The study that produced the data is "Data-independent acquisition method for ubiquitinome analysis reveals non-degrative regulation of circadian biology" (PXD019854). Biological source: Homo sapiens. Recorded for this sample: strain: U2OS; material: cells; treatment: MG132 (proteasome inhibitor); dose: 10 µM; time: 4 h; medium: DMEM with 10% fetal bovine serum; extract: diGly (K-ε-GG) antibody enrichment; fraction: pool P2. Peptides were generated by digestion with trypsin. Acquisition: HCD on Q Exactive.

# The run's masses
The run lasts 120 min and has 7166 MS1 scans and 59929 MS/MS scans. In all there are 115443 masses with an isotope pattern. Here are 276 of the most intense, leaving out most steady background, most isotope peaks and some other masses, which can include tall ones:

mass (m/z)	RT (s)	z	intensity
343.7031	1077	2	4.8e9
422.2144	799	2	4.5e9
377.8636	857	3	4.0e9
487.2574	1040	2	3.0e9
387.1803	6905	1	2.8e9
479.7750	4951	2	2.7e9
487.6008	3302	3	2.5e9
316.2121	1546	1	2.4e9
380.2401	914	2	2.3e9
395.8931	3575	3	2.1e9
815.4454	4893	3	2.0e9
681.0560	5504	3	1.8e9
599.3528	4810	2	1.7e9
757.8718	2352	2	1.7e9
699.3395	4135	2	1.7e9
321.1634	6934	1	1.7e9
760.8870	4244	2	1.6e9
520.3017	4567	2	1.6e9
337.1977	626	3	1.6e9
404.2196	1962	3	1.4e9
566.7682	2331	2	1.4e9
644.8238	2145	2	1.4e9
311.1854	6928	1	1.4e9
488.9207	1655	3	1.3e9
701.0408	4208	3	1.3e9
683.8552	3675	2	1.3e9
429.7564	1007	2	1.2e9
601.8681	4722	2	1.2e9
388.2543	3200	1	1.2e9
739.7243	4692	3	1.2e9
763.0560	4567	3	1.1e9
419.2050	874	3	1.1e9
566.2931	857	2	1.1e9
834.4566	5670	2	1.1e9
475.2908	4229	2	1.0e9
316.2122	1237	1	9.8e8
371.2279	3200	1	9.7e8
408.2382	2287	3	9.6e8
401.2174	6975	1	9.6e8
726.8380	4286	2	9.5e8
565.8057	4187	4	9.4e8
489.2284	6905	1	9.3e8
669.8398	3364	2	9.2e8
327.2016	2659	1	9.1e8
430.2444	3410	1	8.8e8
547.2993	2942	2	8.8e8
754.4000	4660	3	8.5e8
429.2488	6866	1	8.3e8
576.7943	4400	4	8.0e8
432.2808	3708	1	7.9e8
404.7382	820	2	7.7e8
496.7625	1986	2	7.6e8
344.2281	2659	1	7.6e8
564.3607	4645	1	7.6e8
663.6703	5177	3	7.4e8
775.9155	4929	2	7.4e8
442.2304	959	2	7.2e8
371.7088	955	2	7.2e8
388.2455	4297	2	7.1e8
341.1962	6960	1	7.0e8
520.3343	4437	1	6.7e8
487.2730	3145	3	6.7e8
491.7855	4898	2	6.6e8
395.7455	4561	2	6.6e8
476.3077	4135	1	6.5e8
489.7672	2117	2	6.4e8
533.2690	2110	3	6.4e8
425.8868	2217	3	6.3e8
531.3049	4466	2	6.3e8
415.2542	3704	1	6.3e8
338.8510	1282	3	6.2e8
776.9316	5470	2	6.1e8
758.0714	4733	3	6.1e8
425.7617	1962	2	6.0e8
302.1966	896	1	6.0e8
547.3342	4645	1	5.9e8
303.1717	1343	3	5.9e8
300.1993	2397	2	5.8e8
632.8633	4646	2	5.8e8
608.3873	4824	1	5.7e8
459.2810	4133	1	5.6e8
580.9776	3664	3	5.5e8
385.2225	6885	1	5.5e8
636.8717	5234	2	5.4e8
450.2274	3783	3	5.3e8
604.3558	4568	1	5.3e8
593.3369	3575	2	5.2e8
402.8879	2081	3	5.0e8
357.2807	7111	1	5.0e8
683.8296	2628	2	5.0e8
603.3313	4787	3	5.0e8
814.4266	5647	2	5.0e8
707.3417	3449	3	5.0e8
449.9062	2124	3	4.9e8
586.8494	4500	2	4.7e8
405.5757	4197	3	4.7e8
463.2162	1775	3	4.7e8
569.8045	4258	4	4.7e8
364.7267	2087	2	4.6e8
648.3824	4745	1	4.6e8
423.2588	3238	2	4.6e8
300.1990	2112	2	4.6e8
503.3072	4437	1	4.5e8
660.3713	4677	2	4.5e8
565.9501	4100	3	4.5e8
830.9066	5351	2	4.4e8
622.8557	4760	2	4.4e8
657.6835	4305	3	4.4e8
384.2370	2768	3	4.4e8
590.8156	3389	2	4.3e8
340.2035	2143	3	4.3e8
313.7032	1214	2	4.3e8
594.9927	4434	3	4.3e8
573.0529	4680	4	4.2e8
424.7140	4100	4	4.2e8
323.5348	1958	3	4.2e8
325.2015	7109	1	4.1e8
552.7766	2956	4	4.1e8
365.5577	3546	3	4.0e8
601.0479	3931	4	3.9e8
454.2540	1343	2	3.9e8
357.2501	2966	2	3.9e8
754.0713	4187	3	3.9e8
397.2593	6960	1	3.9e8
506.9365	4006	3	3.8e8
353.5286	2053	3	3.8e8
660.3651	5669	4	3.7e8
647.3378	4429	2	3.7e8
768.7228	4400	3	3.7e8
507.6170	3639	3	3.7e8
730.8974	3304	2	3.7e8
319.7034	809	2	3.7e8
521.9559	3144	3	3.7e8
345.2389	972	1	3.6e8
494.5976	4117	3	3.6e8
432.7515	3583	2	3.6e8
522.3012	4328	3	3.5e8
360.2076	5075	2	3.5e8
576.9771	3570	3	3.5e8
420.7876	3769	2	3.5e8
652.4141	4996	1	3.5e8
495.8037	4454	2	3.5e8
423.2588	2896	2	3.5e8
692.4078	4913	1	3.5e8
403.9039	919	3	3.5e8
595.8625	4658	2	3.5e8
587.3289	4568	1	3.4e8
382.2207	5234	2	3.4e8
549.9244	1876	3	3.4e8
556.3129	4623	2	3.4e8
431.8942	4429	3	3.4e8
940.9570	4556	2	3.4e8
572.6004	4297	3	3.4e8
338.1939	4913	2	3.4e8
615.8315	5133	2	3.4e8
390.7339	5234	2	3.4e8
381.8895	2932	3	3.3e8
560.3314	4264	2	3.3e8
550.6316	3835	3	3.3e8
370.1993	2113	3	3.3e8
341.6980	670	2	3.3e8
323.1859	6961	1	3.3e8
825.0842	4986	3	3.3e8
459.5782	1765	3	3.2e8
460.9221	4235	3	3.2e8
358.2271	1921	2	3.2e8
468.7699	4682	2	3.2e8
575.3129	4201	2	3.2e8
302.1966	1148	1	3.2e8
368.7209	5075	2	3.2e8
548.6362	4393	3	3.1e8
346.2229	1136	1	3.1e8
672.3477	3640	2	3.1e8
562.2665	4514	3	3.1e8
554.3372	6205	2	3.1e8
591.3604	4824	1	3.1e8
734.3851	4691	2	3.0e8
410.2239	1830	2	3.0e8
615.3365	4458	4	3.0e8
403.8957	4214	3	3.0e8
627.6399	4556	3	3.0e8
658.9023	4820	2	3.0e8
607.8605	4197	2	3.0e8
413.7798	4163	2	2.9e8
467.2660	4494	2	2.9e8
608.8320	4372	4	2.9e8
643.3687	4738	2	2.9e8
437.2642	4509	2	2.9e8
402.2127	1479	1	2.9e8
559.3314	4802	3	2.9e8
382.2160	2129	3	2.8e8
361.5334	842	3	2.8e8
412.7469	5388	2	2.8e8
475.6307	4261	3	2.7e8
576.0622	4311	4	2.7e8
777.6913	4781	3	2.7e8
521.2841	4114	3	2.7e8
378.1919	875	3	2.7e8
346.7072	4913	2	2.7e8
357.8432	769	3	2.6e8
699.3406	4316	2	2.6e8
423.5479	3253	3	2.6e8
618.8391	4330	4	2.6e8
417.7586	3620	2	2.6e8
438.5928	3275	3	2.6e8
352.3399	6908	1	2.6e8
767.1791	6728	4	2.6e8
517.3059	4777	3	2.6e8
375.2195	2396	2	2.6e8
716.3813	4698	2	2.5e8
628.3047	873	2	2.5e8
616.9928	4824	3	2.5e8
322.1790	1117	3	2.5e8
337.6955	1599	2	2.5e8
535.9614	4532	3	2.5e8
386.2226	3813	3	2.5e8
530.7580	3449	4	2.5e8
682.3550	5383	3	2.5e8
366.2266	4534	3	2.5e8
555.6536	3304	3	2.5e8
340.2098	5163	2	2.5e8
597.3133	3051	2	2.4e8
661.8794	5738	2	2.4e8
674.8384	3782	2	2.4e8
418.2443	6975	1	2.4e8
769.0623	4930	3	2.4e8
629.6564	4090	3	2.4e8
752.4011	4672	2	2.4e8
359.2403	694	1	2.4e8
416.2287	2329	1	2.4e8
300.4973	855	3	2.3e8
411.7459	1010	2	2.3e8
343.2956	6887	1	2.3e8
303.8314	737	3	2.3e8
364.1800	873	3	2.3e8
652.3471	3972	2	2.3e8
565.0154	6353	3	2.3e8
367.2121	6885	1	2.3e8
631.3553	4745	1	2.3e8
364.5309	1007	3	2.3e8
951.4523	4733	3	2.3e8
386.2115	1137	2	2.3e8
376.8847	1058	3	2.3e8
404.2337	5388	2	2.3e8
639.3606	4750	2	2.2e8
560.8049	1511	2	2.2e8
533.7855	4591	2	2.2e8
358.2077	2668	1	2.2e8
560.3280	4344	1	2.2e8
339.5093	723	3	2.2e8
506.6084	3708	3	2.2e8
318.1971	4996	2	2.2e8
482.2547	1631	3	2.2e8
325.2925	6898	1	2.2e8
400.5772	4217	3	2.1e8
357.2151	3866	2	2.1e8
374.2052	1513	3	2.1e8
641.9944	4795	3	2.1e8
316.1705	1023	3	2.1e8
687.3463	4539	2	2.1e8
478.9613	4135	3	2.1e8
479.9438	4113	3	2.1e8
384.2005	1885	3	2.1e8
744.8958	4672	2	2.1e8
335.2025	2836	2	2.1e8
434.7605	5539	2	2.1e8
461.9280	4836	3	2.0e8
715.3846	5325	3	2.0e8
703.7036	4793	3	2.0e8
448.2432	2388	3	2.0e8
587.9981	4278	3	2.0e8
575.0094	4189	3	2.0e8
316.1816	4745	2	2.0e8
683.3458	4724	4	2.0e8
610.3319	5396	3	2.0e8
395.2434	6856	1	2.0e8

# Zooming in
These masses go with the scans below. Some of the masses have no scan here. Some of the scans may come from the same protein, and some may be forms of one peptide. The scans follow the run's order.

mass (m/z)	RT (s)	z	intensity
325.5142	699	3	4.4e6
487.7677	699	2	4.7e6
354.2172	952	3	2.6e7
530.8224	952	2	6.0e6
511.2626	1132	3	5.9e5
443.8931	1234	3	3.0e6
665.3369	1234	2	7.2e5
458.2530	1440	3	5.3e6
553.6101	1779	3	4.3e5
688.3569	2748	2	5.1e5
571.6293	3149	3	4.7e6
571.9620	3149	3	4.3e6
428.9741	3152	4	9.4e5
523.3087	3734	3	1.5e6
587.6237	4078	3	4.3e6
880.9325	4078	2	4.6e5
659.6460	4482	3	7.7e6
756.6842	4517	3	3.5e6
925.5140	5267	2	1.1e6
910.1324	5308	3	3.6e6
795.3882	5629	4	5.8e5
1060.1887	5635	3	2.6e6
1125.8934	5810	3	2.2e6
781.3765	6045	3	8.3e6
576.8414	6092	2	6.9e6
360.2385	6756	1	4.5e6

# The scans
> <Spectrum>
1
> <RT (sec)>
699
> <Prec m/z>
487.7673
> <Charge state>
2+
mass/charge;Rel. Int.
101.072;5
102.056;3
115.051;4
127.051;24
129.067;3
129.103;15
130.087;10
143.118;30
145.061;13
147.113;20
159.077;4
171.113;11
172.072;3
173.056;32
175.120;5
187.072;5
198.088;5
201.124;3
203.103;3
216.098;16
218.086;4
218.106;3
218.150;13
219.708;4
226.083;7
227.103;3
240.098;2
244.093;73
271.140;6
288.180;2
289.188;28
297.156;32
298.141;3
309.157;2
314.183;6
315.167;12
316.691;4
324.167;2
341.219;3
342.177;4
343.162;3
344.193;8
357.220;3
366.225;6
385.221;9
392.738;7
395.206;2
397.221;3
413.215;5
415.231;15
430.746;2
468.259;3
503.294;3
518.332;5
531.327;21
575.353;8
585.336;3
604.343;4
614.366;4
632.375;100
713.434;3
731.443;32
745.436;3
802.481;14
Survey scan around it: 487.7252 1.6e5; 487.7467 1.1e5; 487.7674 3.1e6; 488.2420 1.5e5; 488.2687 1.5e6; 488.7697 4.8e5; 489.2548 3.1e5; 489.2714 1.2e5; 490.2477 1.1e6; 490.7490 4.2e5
What each peak is:
| m/z | ion |
|---|---|
| 147.113 | y1 +K |
| 218.150 | y2 +A |
| 289.188 | y3 +A |
| 531.327 | y4 +K(gg) |
| 632.375 | y5 +T |
| 316.691 | y5^2 |
| 731.443 | y6 +V |
| 366.225 | y6^2 |
| 802.481 | y7 +A |
| 173.056 | b2 +GD |
| 244.093 | b3 +A |
| 343.162 | b4 +V |
| 129.103 | y1-18 |
| 130.087 | y1-17 |
| 201.124 | y2-17 |
| 614.366 | y5-18 |
| 713.434 | y6-18 |
| 357.220 | y6-18^2 |
| 392.738 | y7-18^2 |
| 226.083 | b3-18 |
| 145.061 | a2 |
| 216.098 | a3 |
| 315.167 | a4 |
| 143.118 | int(AV-28) |
| 159.077 | int(DA-28) |
| 171.113 | int(AV) |
| 187.072 | int(DA) |
| 314.183 | int(K(gg)A) |
| 344.193 | int(TK(gg)) |
| 385.221 | int(K(gg)AA) |
| 397.221 | int(TK(gg)A-18) |
| 415.231 | int(TK(gg)A) |
Leading candidate: GDAVTK(gg)AAK (99%)

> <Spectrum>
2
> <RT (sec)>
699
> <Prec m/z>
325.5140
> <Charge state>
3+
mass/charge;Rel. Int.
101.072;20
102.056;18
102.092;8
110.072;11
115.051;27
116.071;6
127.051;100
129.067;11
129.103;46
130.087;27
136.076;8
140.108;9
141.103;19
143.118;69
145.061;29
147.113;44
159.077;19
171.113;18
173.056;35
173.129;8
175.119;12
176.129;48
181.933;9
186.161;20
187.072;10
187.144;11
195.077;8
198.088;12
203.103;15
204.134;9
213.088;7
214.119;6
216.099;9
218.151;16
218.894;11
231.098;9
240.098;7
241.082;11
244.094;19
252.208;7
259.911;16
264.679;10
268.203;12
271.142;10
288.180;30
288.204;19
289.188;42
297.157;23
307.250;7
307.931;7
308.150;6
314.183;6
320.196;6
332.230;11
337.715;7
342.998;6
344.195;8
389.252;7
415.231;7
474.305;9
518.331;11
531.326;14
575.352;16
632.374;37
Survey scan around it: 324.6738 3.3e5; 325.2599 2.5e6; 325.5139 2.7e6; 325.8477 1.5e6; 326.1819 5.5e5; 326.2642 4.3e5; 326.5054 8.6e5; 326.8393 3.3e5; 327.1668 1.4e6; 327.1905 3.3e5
The same neutral mass as scan 1, at another charge and at about the same time. Shared peaks include scan 1's b2, b3, y1, y2, y3, y4 and y5.
What each peak is:
| m/z | ion |
|---|---|
| 147.113 | y1 +K |
| 218.151 | y2 +A |
| 289.188 | y3 +A |
| 531.326 | y4 +K(gg) |
| 632.374 | y5 +T |
| 173.056 | b2 +GD |
| 244.094 | b3 +A |
| 129.103 | y1-18 |
| 130.087 | y1-17 |
| 145.061 | a2 |
| 216.099 | a3 |
| 415.231 | int(TK(gg)A) |
Leading candidate: GDAVTK(gg)AAK (99%)

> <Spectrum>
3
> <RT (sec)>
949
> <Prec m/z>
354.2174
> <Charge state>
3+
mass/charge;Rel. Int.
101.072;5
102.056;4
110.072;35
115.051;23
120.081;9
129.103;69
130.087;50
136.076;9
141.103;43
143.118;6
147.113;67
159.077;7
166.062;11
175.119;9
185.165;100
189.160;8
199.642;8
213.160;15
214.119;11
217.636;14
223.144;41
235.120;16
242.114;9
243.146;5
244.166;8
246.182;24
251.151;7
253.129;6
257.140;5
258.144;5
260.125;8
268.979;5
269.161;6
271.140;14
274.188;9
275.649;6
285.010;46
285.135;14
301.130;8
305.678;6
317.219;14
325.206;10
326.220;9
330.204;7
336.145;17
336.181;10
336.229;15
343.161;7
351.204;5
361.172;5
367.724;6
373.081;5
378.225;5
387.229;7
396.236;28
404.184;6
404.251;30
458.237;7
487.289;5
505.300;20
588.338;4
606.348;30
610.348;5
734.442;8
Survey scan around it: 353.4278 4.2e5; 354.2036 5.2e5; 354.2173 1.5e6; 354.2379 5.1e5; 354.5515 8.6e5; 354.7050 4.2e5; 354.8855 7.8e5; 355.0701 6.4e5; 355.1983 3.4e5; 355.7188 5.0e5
What each peak is:
| m/z | ion |
|---|---|
| 147.113 | y1 +K |
| 246.182 | y2 +V |
| 317.219 | y3 +A |
| 404.251 | y4 +S |
| 505.300 | y5 +T |
| 606.348 | y6 +T |
| 213.160 | b2 +VI |
| 129.103 | y1-18 |
| 130.087 | y1-17 |
| 387.229 | y4-17 |
| 487.289 | y5-18 |
| 588.338 | y6-18 |
| 185.165 | a2 |
| 242.114 | int(TSA-18) |
| 258.144 | int(SAV) |
| 260.125 | int(TSA) |
| 361.172 | int(TTSA) |
Leading candidate: VIK(gg)TTSAVK (99%)

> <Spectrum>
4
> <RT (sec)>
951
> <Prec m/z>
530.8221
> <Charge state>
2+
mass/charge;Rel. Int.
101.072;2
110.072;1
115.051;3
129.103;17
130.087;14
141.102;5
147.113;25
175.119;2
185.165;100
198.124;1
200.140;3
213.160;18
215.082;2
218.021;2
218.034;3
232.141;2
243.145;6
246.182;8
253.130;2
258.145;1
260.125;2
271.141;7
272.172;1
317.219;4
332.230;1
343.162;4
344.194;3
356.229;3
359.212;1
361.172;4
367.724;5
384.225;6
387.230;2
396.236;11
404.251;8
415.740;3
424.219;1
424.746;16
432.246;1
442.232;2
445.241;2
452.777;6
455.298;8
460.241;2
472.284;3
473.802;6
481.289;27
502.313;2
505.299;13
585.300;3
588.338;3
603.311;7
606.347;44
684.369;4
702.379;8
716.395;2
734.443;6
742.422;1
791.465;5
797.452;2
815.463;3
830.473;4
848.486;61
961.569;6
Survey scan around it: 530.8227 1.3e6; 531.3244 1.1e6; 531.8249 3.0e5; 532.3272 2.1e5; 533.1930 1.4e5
The same neutral mass as scan 3, at another charge and at about the same time. Shared peaks include scan 3's b2, y1, y2, y3, y4, y5 and y6.
What each peak is:
| m/z | ion |
|---|---|
| 147.113 | y1 +K |
| 246.182 | y2 +V |
| 317.219 | y3 +A |
| 404.251 | y4 +S |
| 505.299 | y5 +T |
| 606.347 | y6 +T |
| 848.486 | y7 +K(gg) |
| 424.746 | y7^2 |
| 961.569 | y8 +I |
| 481.289 | y8^2 |
| 213.160 | b2 +VI |
| 455.298 | b3 +K(gg) |
| 815.463 | b7 |
| 129.103 | y1-18 |
| 130.087 | y1-17 |
| 588.338 | y6-18 |
| 830.473 | y7-18 |
| 415.740 | y7-18^2 |
| 472.284 | y8-18^2 |
| 797.452 | b7-18 |
| 185.165 | a2 |
| 258.145 | int(SAV) |
| 260.125 | int(TSA) |
| 344.194 | int(K(gg)T) |
| 356.229 | int(IK(gg)) |
| 361.172 | int(TTSA) |
| 445.241 | int(K(gg)TT) |
Leading candidate: VIK(gg)TTSAVK (99%)

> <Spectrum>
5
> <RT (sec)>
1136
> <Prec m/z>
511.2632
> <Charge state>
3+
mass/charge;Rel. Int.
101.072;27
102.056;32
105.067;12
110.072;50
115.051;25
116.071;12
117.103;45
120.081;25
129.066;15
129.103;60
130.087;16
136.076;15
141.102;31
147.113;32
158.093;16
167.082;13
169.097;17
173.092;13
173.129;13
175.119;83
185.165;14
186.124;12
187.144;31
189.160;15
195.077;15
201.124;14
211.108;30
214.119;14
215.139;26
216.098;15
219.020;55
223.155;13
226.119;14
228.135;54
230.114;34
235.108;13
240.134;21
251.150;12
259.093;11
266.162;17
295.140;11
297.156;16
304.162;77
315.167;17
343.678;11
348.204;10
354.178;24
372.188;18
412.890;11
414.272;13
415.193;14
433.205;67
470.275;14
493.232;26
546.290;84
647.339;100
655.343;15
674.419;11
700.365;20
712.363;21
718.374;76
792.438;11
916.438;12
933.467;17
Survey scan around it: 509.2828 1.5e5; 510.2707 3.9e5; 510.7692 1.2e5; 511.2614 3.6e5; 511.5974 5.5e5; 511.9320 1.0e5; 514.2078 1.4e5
What each peak is:
| m/z | ion |
|---|---|
| 175.119 | y1 +R |
| 304.162 | y2 +E |
| 433.205 | y3 +E |
| 546.290 | y4 +L |
| 647.339 | y5 +T |
| 718.374 | y6 +A |
| 933.467 | y8 +SQ |
| 228.135 | b2 +VQ |
| 470.275 | b3 +K(gg) |
| 343.678 | b5^2 +ES |
| 158.093 | y1-17 |
| 415.193 | y3-18 |
| 315.167 | y5-18^2 |
| 700.365 | y6-18 |
| 916.438 | y8-17 |
| 211.108 | b2-17 |
| 173.092 | int(AT) |
| 187.144 | int(TL-28) |
| 215.139 | int(TL) |
| 216.098 | int(SQ) |
| 259.093 | int(EE) |
| 354.178 | int(K(gg)E-18) |
| 372.188 | int(K(gg)E) |
| 101.072 | Q immonium |
| 102.056 | E immonium |
Leading candidate: VQK(gg)ESQATLEER (99%)

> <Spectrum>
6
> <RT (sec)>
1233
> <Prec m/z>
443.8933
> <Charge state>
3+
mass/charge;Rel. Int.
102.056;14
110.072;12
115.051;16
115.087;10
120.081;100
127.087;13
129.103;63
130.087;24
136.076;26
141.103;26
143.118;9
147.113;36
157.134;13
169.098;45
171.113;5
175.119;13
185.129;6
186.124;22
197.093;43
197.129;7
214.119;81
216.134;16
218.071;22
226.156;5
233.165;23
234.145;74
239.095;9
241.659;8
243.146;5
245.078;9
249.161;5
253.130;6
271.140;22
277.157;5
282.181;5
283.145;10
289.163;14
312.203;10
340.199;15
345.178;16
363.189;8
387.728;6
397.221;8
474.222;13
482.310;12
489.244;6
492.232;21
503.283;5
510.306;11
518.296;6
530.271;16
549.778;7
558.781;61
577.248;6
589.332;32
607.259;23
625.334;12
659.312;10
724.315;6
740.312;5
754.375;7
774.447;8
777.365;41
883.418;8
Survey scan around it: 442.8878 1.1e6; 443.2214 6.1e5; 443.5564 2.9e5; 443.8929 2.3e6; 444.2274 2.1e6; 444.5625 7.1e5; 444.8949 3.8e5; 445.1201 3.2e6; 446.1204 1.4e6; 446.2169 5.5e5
What each peak is:
| m/z | ion |
|---|---|
| 147.113 | y1 +K |
| 234.145 | y2 +S |
| 363.189 | y3 +E |
| 492.232 | y4 +E |
| 607.259 | y5 +D |
| 777.365 | y7 +GL |
| 558.781 | y9^2 +PK(gg) |
| 214.119 | b2 +VN |
| 277.157 | b4^2 +PK(gg) |
| 129.103 | y1-18 |
| 130.087 | y1-17 |
| 216.134 | y2-18 |
| 345.178 | y3-18 |
| 474.222 | y4-18 |
| 549.778 | y9-18^2 |
| 197.093 | b2-17 |
| 186.124 | a2 |
| 143.118 | int(GL-28) |
| 171.113 | int(GL) |
| 245.078 | int(DE) |
| 312.203 | int(PK(gg)-28) |
| 340.199 | int(PK(gg)) |
| 397.221 | int(PK(gg)G) |
| 510.306 | int(PK(gg)GL) |
| 625.334 | int(PK(gg)GLD) |
| 754.375 | int(PK(gg)GLDE) |
| 102.056 | E immonium |
Leading candidate: VNPK(gg)GLDEESK (99%)

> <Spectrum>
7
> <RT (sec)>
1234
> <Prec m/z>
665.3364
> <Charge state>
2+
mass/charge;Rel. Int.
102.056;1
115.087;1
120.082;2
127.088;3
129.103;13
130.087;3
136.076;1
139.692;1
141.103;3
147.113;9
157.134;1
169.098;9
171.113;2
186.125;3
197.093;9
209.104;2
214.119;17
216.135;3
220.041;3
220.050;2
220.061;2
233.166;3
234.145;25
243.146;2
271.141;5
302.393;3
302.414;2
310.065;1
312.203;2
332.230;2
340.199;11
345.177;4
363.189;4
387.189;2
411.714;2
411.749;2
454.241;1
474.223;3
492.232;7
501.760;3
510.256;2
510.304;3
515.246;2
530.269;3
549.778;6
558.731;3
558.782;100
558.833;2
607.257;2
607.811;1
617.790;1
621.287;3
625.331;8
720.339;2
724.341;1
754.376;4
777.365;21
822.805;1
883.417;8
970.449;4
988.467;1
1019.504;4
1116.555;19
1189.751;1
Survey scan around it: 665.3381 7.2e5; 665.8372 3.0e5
The same neutral mass as scan 6, at another charge and at about the same time. Shared peaks include scan 6's b2, y1, y2, y3, y4, y5, y7 and y9^2.
What each peak is:
| m/z | ion |
|---|---|
| 147.113 | y1 +K |
| 234.145 | y2 +S |
| 363.189 | y3 +E |
| 492.232 | y4 +E |
| 607.257 | y5 +D |
| 720.339 | y6 +L |
| 777.365 | y7 +G |
| 1019.504 | y8 +K(gg) |
| 510.256 | y8^2 |
| 1116.555 | y9 +P |
| 558.782 | y9^2 |
| 214.119 | b2 +VN |
| 129.103 | y1-18 |
| 130.087 | y1-17 |
| 216.135 | y2-18 |
| 345.177 | y3-18 |
| 474.223 | y4-18 |
| 549.778 | y9-18^2 |
| 197.093 | b2-17 |
| 186.125 | a2 |
| 171.113 | int(GL) |
| 312.203 | int(PK(gg)-28) |
| 340.199 | int(PK(gg)) |
| 454.241 | int(NPK(gg)) |
| 510.304 | int(PK(gg)GL) |
| 625.331 | int(PK(gg)GLD) |
| 754.376 | int(PK(gg)GLDE) |
| 102.056 | E immonium |
Leading candidate: VNPK(gg)GLDEESK (99%)

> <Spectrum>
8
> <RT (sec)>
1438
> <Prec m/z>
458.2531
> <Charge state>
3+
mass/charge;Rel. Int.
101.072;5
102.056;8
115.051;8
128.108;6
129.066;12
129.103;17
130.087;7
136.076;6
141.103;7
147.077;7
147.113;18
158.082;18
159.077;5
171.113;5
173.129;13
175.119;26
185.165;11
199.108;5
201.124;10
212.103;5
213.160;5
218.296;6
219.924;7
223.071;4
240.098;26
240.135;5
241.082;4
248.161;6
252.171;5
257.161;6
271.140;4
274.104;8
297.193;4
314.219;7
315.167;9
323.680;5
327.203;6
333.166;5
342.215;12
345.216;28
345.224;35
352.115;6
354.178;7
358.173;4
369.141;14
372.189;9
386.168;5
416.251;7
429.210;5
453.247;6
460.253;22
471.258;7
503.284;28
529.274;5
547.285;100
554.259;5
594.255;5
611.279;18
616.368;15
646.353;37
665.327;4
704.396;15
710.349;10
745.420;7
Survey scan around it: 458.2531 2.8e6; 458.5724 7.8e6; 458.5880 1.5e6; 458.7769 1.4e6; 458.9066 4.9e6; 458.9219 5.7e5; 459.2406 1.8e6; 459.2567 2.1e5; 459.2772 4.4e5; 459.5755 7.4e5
What each peak is:
| m/z | ion |
|---|---|
| 147.113 | y1 +K |
| 248.161 | y2 +T |
| 345.216 | y3 +P |
| 416.251 | y4 +A |
| 503.284 | y5 +S |
| 616.368 | y6 +L |
| 201.124 | b2 +VT |
| 315.167 | b5^2 +K(gg)DA |
| 129.103 | y1-18 |
| 130.087 | y1-17 |
| 327.203 | y3-18 |
| 173.129 | a2 |
| 101.072 | Q immonium |
Leading candidate: VTK(gg)DAQLSAPTK (99%)

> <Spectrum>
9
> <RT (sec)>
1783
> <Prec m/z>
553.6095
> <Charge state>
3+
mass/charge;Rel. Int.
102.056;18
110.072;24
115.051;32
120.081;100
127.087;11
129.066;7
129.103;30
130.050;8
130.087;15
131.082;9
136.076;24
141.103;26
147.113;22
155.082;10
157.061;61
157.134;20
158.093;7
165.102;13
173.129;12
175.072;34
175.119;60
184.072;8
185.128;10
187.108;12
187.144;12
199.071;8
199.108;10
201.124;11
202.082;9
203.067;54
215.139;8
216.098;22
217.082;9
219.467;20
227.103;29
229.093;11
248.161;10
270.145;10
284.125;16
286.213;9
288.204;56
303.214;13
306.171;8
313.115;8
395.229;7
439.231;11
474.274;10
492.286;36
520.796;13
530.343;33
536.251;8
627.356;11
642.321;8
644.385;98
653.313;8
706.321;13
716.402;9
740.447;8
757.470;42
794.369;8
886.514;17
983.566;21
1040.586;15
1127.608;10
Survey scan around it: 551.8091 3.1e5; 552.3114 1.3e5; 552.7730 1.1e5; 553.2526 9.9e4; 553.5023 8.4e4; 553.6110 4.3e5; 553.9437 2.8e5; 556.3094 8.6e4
What each peak is:
| m/z | ion |
|---|---|
| 175.119 | y1 +R |
| 288.204 | y2 +I |
| 530.343 | y3 +K(gg) |
| 644.385 | y4 +N |
| 757.470 | y5 +I |
| 886.514 | y6 +E |
| 983.566 | y7 +P |
| 492.286 | y7^2 |
| 1040.586 | y8 +G |
| 520.796 | y8^2 |
| 203.067 | b2 +SD |
| 158.093 | y1-17 |
| 627.356 | y4-17 |
| 740.447 | y5-17 |
| 175.072 | a2 |
| 284.125 | int(GPE) |
| 102.056 | E immonium |
Leading candidate: SDTNNSGPEINK(gg)IR (99%)

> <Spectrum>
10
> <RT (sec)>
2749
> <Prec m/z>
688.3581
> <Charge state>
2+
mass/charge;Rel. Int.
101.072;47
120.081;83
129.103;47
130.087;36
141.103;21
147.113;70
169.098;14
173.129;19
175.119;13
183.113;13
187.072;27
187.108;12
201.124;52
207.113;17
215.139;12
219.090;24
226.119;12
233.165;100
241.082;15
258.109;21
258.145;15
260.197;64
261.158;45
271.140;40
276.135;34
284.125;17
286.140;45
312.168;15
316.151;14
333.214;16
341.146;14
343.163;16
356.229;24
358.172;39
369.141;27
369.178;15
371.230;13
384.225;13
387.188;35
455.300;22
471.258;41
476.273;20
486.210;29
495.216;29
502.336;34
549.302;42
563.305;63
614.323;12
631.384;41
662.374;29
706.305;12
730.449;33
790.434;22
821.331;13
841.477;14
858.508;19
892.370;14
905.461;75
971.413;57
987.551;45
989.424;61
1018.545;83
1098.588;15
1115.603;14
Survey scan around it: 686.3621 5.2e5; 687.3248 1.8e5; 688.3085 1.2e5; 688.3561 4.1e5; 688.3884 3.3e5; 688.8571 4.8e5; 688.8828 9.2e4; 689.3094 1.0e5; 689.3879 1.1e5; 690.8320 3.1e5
What each peak is:
| m/z | ion |
|---|---|
| 147.113 | y1 +K |
| 260.197 | y2 +I |
| 476.273 | y4 +SE |
| 563.305 | y5 +S |
| 662.374 | y6 +V |
| 790.434 | y7 +Q |
| 905.461 | y8 +D |
| 1018.545 | y9 +L |
| 358.172 | b2 +DK(gg) |
| 471.258 | b3 +L |
| 129.103 | y1-18 |
| 130.087 | y1-17 |
| 371.230 | y3-18 |
| 341.146 | b2-17 |
| 343.163 | int(DQV) |
| 101.072 | Q immonium |
Leading candidate: DK(gg)LDQVSSEIK (99%)

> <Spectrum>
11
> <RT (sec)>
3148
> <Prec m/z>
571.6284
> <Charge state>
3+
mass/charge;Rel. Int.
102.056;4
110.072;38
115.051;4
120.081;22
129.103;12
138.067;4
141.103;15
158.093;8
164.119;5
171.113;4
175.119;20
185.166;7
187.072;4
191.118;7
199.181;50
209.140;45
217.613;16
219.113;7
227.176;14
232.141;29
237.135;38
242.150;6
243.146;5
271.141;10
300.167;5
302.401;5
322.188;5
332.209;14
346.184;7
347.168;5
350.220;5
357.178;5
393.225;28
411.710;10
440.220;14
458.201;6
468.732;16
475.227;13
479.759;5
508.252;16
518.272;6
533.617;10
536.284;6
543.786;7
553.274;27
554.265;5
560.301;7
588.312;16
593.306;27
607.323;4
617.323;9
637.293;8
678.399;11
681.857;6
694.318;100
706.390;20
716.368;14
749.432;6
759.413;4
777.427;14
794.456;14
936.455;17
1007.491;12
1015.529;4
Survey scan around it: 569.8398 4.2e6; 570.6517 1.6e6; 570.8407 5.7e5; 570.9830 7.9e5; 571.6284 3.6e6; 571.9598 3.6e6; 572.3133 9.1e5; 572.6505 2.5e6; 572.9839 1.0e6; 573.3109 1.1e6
What each peak is:
| m/z | ion |
|---|---|
| 175.119 | y1 +R |
| 322.188 | y2 +F |
| 393.225 | y3 +A |
| 508.252 | y4 +D |
| 637.293 | y5 +E |
| 694.318 | y6 +G |
| 936.455 | y7 +K(gg) |
| 468.732 | y7^2 |
| 1007.491 | y8 +A |
| 237.135 | b2 +HV |
| 350.220 | b3 +L |
| 536.284 | b5 +GE |
| 593.306 | b6 +G |
| 706.390 | b7 +L |
| 777.427 | b8 +A |
| 158.093 | y1-17 |
| 332.209 | b3-18 |
| 518.272 | b5-18 |
| 759.413 | b8-18 |
| 209.140 | a2 |
| 678.399 | a7 |
| 749.432 | a8 |
| 171.113 | int(LG) |
| 187.072 | int(GE) |
| 191.118 | int(AF-28) |
| 219.113 | int(AF) |
| 242.150 | int(GLA) |
| 300.167 | int(K(gg)G) |
| 357.178 | int(LGEG) |
| 102.056 | E immonium |
| 110.072 | H immonium |
| 120.081 | F immonium |
Leading candidate: HVLGEGLAK(gg)GEDAFR (99%)

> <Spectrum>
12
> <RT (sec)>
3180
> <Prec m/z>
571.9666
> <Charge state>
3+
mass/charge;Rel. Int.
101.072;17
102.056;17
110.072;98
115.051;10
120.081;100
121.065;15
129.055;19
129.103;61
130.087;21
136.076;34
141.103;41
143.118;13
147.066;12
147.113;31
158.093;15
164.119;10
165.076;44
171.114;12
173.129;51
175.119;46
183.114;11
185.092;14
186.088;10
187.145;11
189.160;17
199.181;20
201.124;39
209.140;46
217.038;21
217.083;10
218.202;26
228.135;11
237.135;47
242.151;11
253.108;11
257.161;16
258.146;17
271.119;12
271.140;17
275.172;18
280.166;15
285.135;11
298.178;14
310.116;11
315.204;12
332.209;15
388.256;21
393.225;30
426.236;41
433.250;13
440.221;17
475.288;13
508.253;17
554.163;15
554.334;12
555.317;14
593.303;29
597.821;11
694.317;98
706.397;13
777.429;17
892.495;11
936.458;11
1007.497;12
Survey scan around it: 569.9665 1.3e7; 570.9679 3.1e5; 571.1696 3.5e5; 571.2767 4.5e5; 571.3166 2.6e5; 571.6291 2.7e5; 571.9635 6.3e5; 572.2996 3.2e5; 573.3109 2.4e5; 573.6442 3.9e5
What each peak is:
| m/z | ion |
|---|---|
| 175.119 | y1 +R |
| 393.225 | y3 +AF |
| 508.253 | y4 +D |
| 694.317 | y6 +GE |
| 936.458 | y7 +K(gg) |
| 1007.497 | y8 +A |
| 237.135 | b2 +HV |
| 593.303 | b6 |
| 706.397 | b7 +L |
| 777.429 | b8 +A |
| 158.093 | y1-17 |
| 332.209 | b3-18 |
| 209.140 | a2 |
| 242.151 | int(GLA) |
| 102.056 | E immonium |
| 110.072 | H immonium |
| 120.081 | F immonium |
Leading candidate: HVLGEGLAK(gg)GEDAFR at M+1 (99%)

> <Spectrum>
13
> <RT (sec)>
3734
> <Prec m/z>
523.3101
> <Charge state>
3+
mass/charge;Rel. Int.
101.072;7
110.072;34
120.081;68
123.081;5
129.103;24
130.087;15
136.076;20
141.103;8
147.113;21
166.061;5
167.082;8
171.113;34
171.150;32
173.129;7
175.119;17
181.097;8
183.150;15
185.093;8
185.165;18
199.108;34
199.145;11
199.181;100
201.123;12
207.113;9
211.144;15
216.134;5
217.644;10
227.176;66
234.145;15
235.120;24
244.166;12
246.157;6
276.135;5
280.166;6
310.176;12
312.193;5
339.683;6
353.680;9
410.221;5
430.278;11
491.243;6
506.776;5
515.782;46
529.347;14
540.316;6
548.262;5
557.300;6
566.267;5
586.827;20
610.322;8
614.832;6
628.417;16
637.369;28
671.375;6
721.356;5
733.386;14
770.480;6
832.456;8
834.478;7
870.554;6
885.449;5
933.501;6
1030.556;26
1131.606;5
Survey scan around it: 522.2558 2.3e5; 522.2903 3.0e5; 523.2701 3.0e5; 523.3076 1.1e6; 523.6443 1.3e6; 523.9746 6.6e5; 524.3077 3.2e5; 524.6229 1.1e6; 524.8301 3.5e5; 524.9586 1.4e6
What each peak is:
| m/z | ion |
|---|---|
| 147.113 | y1 +K |
| 234.145 | y2 +S |
| 491.243 | y4 +QE |
| 733.386 | y5 +K(gg) |
| 832.456 | y6 +V |
| 933.501 | y7 +T |
| 1030.556 | y8 +P |
| 515.782 | y8^2 |
| 1131.606 | y9 +T |
| 614.832 | y10^2 +P |
| 410.221 | y10^3 |
| 671.375 | y11^2 +L |
| 227.176 | b2 +LL |
| 129.103 | y1-18 |
| 130.087 | y1-17 |
| 216.134 | y2-18 |
| 506.776 | y8-18^2 |
| 557.300 | y9-18^2 |
| 199.181 | a2 |
| 312.193 | int(LPT) |
| 540.316 | int(PTVK(gg)) |
| 101.072 | Q immonium |
Leading candidate: LLLPTPTVK(gg)QESK (99%)

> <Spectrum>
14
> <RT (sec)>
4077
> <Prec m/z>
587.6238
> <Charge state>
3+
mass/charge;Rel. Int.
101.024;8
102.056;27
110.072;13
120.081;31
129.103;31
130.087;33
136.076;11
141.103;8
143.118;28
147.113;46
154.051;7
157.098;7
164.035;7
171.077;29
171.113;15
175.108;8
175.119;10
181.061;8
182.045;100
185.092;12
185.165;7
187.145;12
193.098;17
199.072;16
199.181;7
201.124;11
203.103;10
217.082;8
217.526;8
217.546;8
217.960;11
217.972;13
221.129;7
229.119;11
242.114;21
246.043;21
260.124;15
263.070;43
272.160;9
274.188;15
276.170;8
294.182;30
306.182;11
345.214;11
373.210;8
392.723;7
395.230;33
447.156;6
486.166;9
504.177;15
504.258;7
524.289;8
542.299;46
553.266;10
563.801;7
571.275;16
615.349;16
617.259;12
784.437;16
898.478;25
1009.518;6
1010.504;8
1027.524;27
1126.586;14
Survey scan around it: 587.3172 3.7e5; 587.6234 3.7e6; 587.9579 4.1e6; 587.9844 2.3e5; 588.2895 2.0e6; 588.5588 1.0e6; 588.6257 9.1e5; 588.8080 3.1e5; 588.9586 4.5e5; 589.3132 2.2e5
What each peak is:
| m/z | ion |
|---|---|
| 147.113 | y1 +K |
| 294.182 | y2 +F |
| 395.230 | y3 +T |
| 542.299 | y4 +F |
| 784.437 | y5 +K(gg) |
| 392.723 | y5^2 |
| 898.478 | y6 +N |
| 1027.524 | y7 +E |
| 1126.586 | y8 +V |
| 563.801 | y8^2 |
| 263.070 | b2 +DM(ox) |
| 129.103 | y1-18 |
| 130.087 | y1-17 |
| 276.170 | y2-18 |
| 524.289 | y4-18 |
| 1009.518 | y7-18 |
| 1010.504 | y7-17 |
| 199.072 | b2-64 |
| 447.156 | b4-18 |
| 504.177 | b5-18 |
| 571.275 | b6-64 |
| 617.259 | b6-18 |
| 242.114 | int(TTG-18) |
| 260.124 | int(TTG) |
| 272.160 | int(TGI) |
| 373.210 | int(TTGI) |
| 504.258 | int(NK(gg)F) |
| 102.056 | E immonium |
| 120.081 | F immonium |
Leading candidate: DM(ox)TTGIVENK(gg)FTFK (99%)

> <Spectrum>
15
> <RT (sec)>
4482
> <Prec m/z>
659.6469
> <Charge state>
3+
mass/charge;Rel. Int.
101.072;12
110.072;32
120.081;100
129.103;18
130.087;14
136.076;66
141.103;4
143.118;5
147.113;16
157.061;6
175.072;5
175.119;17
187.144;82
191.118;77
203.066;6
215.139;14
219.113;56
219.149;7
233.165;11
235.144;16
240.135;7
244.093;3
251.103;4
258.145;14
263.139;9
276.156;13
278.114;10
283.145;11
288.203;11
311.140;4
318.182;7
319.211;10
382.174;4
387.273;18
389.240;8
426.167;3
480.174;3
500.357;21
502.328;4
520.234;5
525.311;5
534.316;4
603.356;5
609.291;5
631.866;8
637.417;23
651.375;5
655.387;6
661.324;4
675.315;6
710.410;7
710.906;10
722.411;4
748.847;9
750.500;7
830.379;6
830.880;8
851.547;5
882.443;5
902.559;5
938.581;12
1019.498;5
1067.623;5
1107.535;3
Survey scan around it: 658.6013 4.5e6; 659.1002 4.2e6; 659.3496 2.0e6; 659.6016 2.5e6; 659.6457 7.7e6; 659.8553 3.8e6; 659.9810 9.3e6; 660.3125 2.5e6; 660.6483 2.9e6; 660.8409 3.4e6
What each peak is:
| m/z | ion |
|---|---|
| 147.113 | y1 +K |
| 276.156 | y2 +E |
| 389.240 | y3 +L |
| 502.328 | y4 +L |
| 722.411 | y6 +GY |
| 882.443 | y7 +C(cam) |
| 1019.498 | y8 +H |
| 675.315 | y11^2 +DQS |
| 748.847 | y12^2 +F |
| 830.379 | y13^2 +Y |
| 219.113 | b2 +AF |
| 318.182 | b3 +V |
| 129.103 | y1-18 |
| 130.087 | y1-17 |
| 258.145 | y2-18 |
| 609.291 | y10-17^2 |
| 191.118 | a2 |
| 235.144 | int(VY-28) |
| 244.093 | int(DQ) |
| 263.139 | int(VY) |
| 283.145 | int(YF-28) |
| 311.140 | int(YF) |
| 426.167 | int(YFD) |
| 101.072 | Q immonium |
| 110.072 | H immonium |
| 120.081 | F immonium |
| 136.076 | Y immonium |
| 830.880 | y13^2 iso1 |
Leading candidate: AFVYFDQSHC(cam)GYLLEK (99%)

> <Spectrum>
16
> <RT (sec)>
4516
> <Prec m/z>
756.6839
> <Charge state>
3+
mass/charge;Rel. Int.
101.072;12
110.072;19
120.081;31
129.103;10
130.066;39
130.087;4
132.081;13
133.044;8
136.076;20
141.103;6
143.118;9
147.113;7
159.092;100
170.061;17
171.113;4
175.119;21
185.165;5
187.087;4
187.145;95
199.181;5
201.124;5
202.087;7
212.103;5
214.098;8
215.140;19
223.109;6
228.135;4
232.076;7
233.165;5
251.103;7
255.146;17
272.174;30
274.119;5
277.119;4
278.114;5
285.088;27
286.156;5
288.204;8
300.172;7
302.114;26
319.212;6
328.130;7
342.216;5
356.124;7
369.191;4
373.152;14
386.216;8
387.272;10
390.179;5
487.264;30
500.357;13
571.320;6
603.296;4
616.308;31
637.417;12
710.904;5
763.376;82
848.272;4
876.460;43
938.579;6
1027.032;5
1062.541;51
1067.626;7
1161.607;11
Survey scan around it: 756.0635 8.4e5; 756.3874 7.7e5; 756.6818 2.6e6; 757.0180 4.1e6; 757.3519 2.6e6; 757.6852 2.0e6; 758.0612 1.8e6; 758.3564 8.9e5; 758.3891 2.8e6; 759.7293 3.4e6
What each peak is:
| m/z | ion |
|---|---|
| 175.119 | y1 +R |
| 272.174 | y2 +P |
| 386.216 | y3 +N |
| 487.264 | y4 +T |
| 616.308 | y5 +E |
| 763.376 | y6 +F |
| 876.460 | y7 +L |
| 1062.541 | y8 +W |
| 1161.607 | y9 +V |
| 302.114 | b2 +WD |
| 373.152 | b3 +A |
| 255.146 | y2-17 |
| 369.191 | y3-17 |
| 848.272 | b7-17 |
| 274.119 | a2 |
| 212.103 | int(NP) |
| 232.076 | int(AC(cam)) |
| 277.119 | int(FE) |
| 286.156 | int(VW) |
| 300.172 | int(WL) |
| 342.216 | int(K(gg)V) |
| 390.179 | int(M(ox)K(gg)) |
| 603.296 | int(NM(ox)K(gg)V) |
| 120.081 | F immonium |
| 133.044 | C(cam) immonium |
| 159.092 | W immonium |
Leading candidate: WDAC(cam)ANM(ox)K(gg)VWLFETNPR (99%)

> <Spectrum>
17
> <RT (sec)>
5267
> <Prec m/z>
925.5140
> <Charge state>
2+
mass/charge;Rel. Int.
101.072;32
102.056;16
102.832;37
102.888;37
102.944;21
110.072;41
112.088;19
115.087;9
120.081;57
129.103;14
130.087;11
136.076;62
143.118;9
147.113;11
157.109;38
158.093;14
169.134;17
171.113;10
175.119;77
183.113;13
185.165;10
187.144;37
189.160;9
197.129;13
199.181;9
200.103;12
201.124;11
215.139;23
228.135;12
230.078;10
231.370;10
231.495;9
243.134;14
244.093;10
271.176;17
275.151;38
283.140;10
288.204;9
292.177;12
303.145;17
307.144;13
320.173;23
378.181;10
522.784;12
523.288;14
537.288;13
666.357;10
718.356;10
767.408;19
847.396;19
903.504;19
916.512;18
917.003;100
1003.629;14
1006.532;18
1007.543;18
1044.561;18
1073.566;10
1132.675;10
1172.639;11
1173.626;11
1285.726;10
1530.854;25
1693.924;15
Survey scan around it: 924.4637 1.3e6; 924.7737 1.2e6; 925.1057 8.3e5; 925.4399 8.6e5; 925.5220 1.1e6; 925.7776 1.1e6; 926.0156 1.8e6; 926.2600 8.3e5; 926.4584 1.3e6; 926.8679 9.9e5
What each peak is:
| m/z | ion |
|---|---|
| 175.119 | y1 +R |
| 288.204 | y2 +L |
| 1003.629 | y9 |
| 1132.675 | y10 +E |
| 1530.854 | y14 |
| 1693.924 | y15 +Y |
| 320.173 | b2 +RY |
| 718.356 | b6 |
| 847.396 | b7 +E |
| 1073.566 | b9 +IL |
| 537.288 | b9^2 |
| 1172.639 | b10 +V |
| 1285.726 | b11 +L |
| 157.109 | y1-18 |
| 158.093 | y1-17 |
| 271.176 | y2-17 |
| 303.145 | b2-17 |
| 292.177 | a2 |
| 916.512 | precursor-18^2 |
| 917.003 | precursor-17^2 |
| 228.135 | int(LGG) |
| 102.056 | E immonium |
| 112.088 | R-17 immonium |
| 136.076 | Y immonium |
Leading candidate: RYPTAEEILVLGGYLR (99%)

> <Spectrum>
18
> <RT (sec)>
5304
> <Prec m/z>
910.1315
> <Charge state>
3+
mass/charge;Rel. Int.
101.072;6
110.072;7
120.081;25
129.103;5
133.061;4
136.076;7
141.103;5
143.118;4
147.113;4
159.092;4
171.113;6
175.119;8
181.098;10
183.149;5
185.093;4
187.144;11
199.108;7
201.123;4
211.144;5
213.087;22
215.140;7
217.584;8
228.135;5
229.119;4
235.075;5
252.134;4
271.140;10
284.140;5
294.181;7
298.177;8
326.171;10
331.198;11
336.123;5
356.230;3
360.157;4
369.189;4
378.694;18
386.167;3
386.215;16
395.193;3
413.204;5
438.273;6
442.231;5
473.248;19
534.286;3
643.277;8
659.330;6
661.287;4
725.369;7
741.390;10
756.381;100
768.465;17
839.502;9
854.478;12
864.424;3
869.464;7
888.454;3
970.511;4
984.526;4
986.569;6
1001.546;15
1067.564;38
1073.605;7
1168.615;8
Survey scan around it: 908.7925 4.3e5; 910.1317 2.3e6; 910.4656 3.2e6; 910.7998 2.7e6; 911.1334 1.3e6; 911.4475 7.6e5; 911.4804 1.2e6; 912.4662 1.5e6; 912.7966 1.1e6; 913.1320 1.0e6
What each peak is:
| m/z | ion |
|---|---|
| 175.119 | y1 +R |
| 386.215 | y3 +PN |
| 473.248 | y4 +S |
| 659.330 | y5 +W |
| 756.381 | y6 +P |
| 378.694 | y6^2 |
| 869.464 | y7 +I |
| 970.511 | y8 +T |
| 1067.564 | y9 +P |
| 534.286 | y9^2 |
| 1168.615 | y10 +T |
| 864.424 | y15^2 |
| 356.230 | b2 +IK(gg) |
| 741.390 | b6 |
| 854.478 | b7 +L |
| 1001.546 | b8 +F |
| 369.189 | y3-17 |
| 984.526 | b8-17 |
| 171.113 | int(TP-28) |
| 181.098 | int(TP-18) |
| 183.149 | int(IP-28) |
| 185.093 | int(SP) |
| 187.144 | int(TI-28) |
| 199.108 | int(TP) |
| 201.123 | int(IS) |
| 211.144 | int(IP) |
| 213.087 | int(PD) |
| 215.140 | int(TI) |
| 229.119 | int(DI) |
| 235.075 | int(SM(ox)) |
| 271.140 | int(NGV) |
| 284.140 | int(PW) |
| 326.171 | int(PDI) |
| 336.123 | int(SM(ox)T) |
| 360.157 | int(FPD) |
| 386.167 | int(DNGV) |
| 413.204 | int(PDIS) |
| 661.287 | int(PDISM(ox)T) |
| 120.081 | F immonium |
| 159.092 | W immonium |
Leading candidate: IK(gg)DNGVLFPDISM(ox)TPTIPWSPNR (99%)

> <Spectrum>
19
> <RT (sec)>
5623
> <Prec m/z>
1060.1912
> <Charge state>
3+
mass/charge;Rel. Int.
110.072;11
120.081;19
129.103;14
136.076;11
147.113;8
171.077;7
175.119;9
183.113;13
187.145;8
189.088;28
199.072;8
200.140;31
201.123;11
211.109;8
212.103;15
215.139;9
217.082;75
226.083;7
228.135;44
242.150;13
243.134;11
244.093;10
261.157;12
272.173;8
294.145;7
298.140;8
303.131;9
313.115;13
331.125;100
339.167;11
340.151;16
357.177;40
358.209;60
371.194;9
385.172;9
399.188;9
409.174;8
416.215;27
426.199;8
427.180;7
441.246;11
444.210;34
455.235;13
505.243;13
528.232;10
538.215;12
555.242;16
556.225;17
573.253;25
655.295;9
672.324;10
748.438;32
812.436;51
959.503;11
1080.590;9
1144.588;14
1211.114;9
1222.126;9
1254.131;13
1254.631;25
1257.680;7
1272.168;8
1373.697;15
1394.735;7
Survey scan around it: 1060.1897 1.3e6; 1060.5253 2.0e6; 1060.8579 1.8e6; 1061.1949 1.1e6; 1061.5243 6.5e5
What each peak is:
| m/z | ion |
|---|---|
| 147.113 | y1 +K |
| 261.157 | y2 +N |
| 358.209 | y3 +P |
| 505.243 | y4 +M(ox) |
| 812.436 | y7 +PPL |
| 959.503 | y8 +F |
| 1144.588 | y10 +GQ |
| 1257.680 | y11 +L |
| 1394.735 | y12 +H |
| 1254.131 | y22^2 |
| 217.082 | b2 +SE |
| 331.125 | b3 +N |
| 444.210 | b4 +L |
| 573.253 | b5 +E |
| 672.324 | b6 +V |
| 129.103 | y1-18 |
| 441.246 | y4-64 |
| 748.438 | y7-64 |
| 1080.590 | y10-64 |
| 1222.126 | y22-64^2 |
| 199.072 | b2-18 |
| 313.115 | b3-18 |
| 426.199 | b4-18 |
| 427.180 | b4-17 |
| 555.242 | b5-18 |
| 556.225 | b5-17 |
| 655.295 | b6-17 |
| 189.088 | a2 |
| 303.131 | a3 |
| 416.215 | a4 |
| 200.140 | int(NL-28) |
| 212.103 | int(PN) |
| 215.139 | int(LE-28) |
| 226.083 | int(EN-18) |
| 228.135 | int(NL) |
| 242.150 | int(LQ) |
| 243.134 | int(LE) |
| 244.093 | int(EN) |
| 339.167 | int(ENL-18) |
| 357.177 | int(ENL) |
| 409.174 | int(SSSF) |
| 455.235 | int(PPLM(ox)) |
| 110.072 | H immonium |
| 120.081 | F immonium |
| 136.076 | Y immonium |
| 1254.631 | y22^2 iso1 |
Leading candidate: SENLEVSSSFNYSVLQHLGQFPPLM(ox)PNK (99%)

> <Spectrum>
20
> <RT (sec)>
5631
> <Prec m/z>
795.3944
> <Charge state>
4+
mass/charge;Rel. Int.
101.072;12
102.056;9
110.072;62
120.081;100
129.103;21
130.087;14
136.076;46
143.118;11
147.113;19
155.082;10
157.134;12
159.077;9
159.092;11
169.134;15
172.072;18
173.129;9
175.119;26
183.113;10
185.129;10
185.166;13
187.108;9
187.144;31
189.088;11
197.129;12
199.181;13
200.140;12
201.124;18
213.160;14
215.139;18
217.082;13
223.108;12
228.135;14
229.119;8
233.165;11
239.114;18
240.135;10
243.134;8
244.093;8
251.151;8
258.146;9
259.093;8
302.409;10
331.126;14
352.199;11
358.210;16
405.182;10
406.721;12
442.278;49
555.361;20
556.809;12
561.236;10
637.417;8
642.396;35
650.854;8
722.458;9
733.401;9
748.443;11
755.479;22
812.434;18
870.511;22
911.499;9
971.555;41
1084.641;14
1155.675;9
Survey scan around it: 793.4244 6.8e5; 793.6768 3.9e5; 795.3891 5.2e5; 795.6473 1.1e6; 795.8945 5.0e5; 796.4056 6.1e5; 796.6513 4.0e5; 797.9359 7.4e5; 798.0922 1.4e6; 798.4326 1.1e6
Same neutral mass as scan 19, in a different charge state and at about the same time. Recurring here: that scan's b2, b3, y1, y3 and y7.
What each peak is:
| m/z | ion |
|---|---|
| 147.113 | y1 +K |
| 358.210 | y3 +PN |
| 812.434 | y7 |
| 406.721 | y7^2 |
| 217.082 | b2 +SE |
| 331.126 | b3 +N |
| 129.103 | y1-18 |
| 130.087 | y1-17 |
| 189.088 | a2 |
| 101.072 | Q immonium |
| 102.056 | E immonium |
| 110.072 | H immonium |
| 120.081 | F immonium |
| 136.076 | Y immonium |
Leading candidate: SENLEVSSSFNYSVLQHLGQFPPLM(ox)PNK (60%)

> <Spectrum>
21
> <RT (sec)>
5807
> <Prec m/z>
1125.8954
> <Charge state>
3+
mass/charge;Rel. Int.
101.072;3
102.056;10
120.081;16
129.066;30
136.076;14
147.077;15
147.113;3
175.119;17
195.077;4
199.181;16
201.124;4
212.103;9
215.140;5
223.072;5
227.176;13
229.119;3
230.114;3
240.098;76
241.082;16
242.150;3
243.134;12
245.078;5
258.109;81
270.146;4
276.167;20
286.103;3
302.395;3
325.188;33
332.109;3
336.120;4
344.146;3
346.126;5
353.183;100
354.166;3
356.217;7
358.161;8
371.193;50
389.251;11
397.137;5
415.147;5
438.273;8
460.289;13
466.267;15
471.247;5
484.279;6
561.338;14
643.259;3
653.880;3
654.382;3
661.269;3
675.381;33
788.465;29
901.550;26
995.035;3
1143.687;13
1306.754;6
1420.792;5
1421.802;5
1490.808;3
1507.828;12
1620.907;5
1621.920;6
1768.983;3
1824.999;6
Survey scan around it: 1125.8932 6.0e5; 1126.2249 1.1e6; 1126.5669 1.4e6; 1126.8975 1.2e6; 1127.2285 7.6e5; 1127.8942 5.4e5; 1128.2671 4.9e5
What each peak is:
| m/z | ion |
|---|---|
| 175.119 | y1 +R |
| 276.167 | y2 +T |
| 389.251 | y3 +I |
| 460.289 | y4 +A |
| 561.338 | y5 +T |
| 675.381 | y6 +N |
| 788.465 | y7 +L |
| 901.550 | y8 +L |
| 1143.687 | y9 +K(gg) |
| 1306.754 | y10 +Y |
| 653.880 | y10^2 |
| 1420.792 | y11 +N |
| 1507.828 | y12 +S |
| 1620.907 | y13 +L |
| 1824.999 | y15 +GF |
| 258.109 | b2 +EQ |
| 371.193 | b3 +L |
| 484.279 | b4 +L |
| 1490.808 | y12-17 |
| 240.098 | b2-18 |
| 241.082 | b2-17 |
| 353.183 | b3-18 |
| 354.166 | b3-17 |
| 466.267 | b4-18 |
| 102.056 | a1 |
| 230.114 | a2 |
| 199.181 | int(LL-28) |
| 201.124 | int(LS) |
| 215.140 | int(IT) |
| 227.176 | int(LL) |
| 229.119 | int(DL) |
| 242.150 | int(QL) |
| 243.134 | int(LE) |
| 245.078 | int(ED) |
| 332.109 | int(EDS) |
| 336.120 | int(DYG) |
| 344.146 | int(DLD) |
| 346.126 | int(TED) |
| 356.217 | int(LLE) |
| 358.161 | int(LED) |
| 471.247 | int(LLED) |
| 101.072 | Q immonium |
| 120.081 | F immonium |
| 136.076 | Y immonium |
| 654.382 | y10^2 iso1 |
| 1421.802 | y11 iso1 |
| 1621.920 | y13 iso1 |
Leading candidate: EQLLEDSTEDLDYGFLSNYK(gg)LLNTAITR (99%)

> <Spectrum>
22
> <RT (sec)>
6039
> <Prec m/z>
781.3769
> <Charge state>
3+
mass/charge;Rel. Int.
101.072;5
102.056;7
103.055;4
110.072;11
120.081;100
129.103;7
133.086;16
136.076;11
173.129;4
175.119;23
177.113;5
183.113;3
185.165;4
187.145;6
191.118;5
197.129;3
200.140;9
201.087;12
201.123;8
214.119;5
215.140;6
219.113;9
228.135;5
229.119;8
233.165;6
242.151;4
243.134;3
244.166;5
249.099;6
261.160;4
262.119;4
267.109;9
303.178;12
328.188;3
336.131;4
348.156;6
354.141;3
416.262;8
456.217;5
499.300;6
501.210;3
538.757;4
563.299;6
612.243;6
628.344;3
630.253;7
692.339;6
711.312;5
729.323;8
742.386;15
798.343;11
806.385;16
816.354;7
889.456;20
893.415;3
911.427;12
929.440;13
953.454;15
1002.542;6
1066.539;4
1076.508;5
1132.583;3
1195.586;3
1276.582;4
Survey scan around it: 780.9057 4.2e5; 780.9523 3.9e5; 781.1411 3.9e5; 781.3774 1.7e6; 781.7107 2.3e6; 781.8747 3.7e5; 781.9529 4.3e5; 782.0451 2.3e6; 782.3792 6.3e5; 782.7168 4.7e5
What each peak is:
| m/z | ion |
|---|---|
| 175.119 | y1 +R |
| 303.178 | y2 +Q |
| 416.262 | y3 +L |
| 563.299 | y4 +M(ox) |
| 692.339 | y5 +E |
| 806.385 | y6 +N |
| 953.454 | y7 +F |
| 1066.539 | y8 +L |
| 1195.586 | y9 +E |
| 267.109 | b2 +EH |
| 354.141 | b3 +S |
| 501.210 | b4 +F |
| 630.253 | b5 +E |
| 729.323 | b6 +V |
| 816.354 | b7 +S |
| 929.440 | b8 +L |
| 1076.508 | b9 +F |
| 538.757 | b9^2 |
| 1276.582 | b11 +AE |
| 499.300 | y4-64 |
| 628.344 | y5-64 |
| 742.386 | y6-64 |
| 889.456 | y7-64 |
| 1002.542 | y8-64 |
| 249.099 | b2-18 |
| 336.131 | b3-18 |
| 612.243 | b5-18 |
| 711.312 | b6-18 |
| 798.343 | b7-18 |
| 911.427 | b8-18 |
| 456.217 | b8-18^2 |
| 102.056 | a1 |
| 173.129 | int(SL-28) |
| 183.113 | int(SL-18) |
| 191.118 | int(FA-28) |
| 201.087 | int(AE) |
| 201.123 | int(SL) |
| 215.140 | int(EL-28) |
| 219.113 | int(FA) |
| 229.119 | int(EV) |
| 233.165 | int(LF-28) |
| 242.151 | int(LQ) |
| 243.134 | int(EL) |
| 261.160 | int(LF) |
| 262.119 | int(FN) |
| 348.156 | int(FAE) |
| 101.072 | Q immonium |
| 110.072 | H immonium |
| 120.081 | F immonium |
Leading candidate: EHSFEVSLFAELFNEM(ox)LQR (99%)

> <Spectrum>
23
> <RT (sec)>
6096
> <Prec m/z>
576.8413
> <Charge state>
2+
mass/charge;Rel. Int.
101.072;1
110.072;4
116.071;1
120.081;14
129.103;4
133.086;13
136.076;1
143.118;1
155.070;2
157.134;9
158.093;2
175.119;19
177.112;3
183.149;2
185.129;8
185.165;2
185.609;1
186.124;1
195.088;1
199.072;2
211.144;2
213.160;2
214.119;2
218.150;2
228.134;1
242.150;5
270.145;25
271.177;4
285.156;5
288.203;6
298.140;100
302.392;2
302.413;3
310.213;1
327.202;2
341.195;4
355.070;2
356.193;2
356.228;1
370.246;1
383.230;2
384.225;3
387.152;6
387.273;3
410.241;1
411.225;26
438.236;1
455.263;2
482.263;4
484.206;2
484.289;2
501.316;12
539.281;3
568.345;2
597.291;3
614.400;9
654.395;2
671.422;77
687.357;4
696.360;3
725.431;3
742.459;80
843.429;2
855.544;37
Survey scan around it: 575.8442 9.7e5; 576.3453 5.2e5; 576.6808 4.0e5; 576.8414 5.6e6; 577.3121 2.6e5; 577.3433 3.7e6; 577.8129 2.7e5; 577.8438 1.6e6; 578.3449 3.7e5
What each peak is:
| m/z | ion |
|---|---|
| 614.400 | y4 |
| 742.459 | y5 +Q |
| 855.544 | y6 +L |
| 199.072 | b2 +(pyro)-QS |
| 298.140 | b3 +V |
| 411.225 | b4 +L |
| 539.281 | b5 +Q |
| 455.263 | b7^2 +K(gg)K |
| 129.103 | y1-18 |
| 725.431 | y5-17 |
| 270.145 | a3 |
| 383.230 | a4 |
| 185.165 | int(VL-28) |
| 213.160 | int(VL) |
| 242.150 | int(LQ) |
| 484.289 | int(LQK(gg)) |
| 101.072 | Q immonium |
Leading candidate: (pyro)-QSVLQK(gg)KPK (40%); or (pyro)-QSVLQKK(gg)PK (35%); or (pyro)-QSVLQKKPK(gg) (25%)

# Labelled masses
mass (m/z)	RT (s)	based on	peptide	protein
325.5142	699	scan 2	GDAVTK(gg)AAK	PSME1
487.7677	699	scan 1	GDAVTK(gg)AAK	PSME1
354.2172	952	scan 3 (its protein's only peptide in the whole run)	VIK(gg)TTSAVK	NPRL3 (rests on one peptide)
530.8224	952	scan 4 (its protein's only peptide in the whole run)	VIK(gg)TTSAVK	NPRL3 (rests on one peptide)
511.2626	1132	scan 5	VQK(gg)ESQATLEER	OGA
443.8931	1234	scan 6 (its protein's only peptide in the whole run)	VNPK(gg)GLDEESK	SPOP (rests on one peptide)
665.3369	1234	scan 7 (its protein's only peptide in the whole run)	VNPK(gg)GLDEESK	SPOP (rests on one peptide)
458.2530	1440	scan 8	VTK(gg)DAQLSAPTK	COL5A1
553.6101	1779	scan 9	SDTNNSGPEINK(gg)IR	HELZ
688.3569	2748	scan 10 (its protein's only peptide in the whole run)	DK(gg)LDQVSSEIK	HSD17B12 (rests on one peptide)
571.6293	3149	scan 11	HVLGEGLAK(gg)GEDAFR	HELZ
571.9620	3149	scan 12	HVLGEGLAK(gg)GEDAFR at M+1	HELZ
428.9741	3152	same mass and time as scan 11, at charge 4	HVLGEGLAK(gg)GEDAFR	HELZ
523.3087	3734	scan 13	LLLPTPTVK(gg)QESK	CCAR1
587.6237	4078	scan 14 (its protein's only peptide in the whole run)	DM(ox)TTGIVENK(gg)FTFK	GNAZ (rests on one peptide)
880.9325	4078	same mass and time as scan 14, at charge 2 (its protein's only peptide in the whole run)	DM(ox)TTGIVENK(gg)FTFK	GNAZ (rests on one peptide)
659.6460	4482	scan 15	AFVYFDQSHC(cam)GYLLEK	CCAR1
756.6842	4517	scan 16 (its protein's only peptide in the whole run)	WDAC(cam)ANM(ox)K(gg)VWLFETNPR	LPCAT3 (rests on one peptide)
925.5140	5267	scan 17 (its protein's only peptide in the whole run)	RYPTAEEILVLGGYLR	PPP1R18 (rests on one peptide)
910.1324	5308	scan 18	IK(gg)DNGVLFPDISM(ox)TPTIPWSPNR	HELZ
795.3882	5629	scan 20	SENLEVSSSFNYSVLQHLGQFPPLM(ox)PNK (uncertain)	HELZ, if the peptide is right
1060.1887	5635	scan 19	SENLEVSSSFNYSVLQHLGQFPPLM(ox)PNK	HELZ
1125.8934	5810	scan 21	EQLLEDSTEDLDYGFLSNYK(gg)LLNTAITR	HELZ
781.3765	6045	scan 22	EHSFEVSLFAELFNEM(ox)LQR	CCAR1
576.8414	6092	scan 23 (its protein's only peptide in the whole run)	(pyro)-QSVLQK(gg)KPK (site uncertain)	PHF14 (rests on one peptide)
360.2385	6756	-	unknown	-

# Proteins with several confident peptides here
- Scans 9, 11, 12, 18, 19 and 21: 5 peptides of Probable helicase with zinc finger domain (HELZ, P42694). These scans cover residues 82-96, 610-632, 1013-1040, 1282-1295 and 1846-1873 of its 1942 residues. Scan 20 may belong here too.
- Scans 13, 15 and 22: 3 peptides of Cell division cycle and apoptosis regulator protein 1 (CCAR1, Q8IX12). These scans cover residues 762-780, 928-943 and 1004-1016 of its 1150 residues.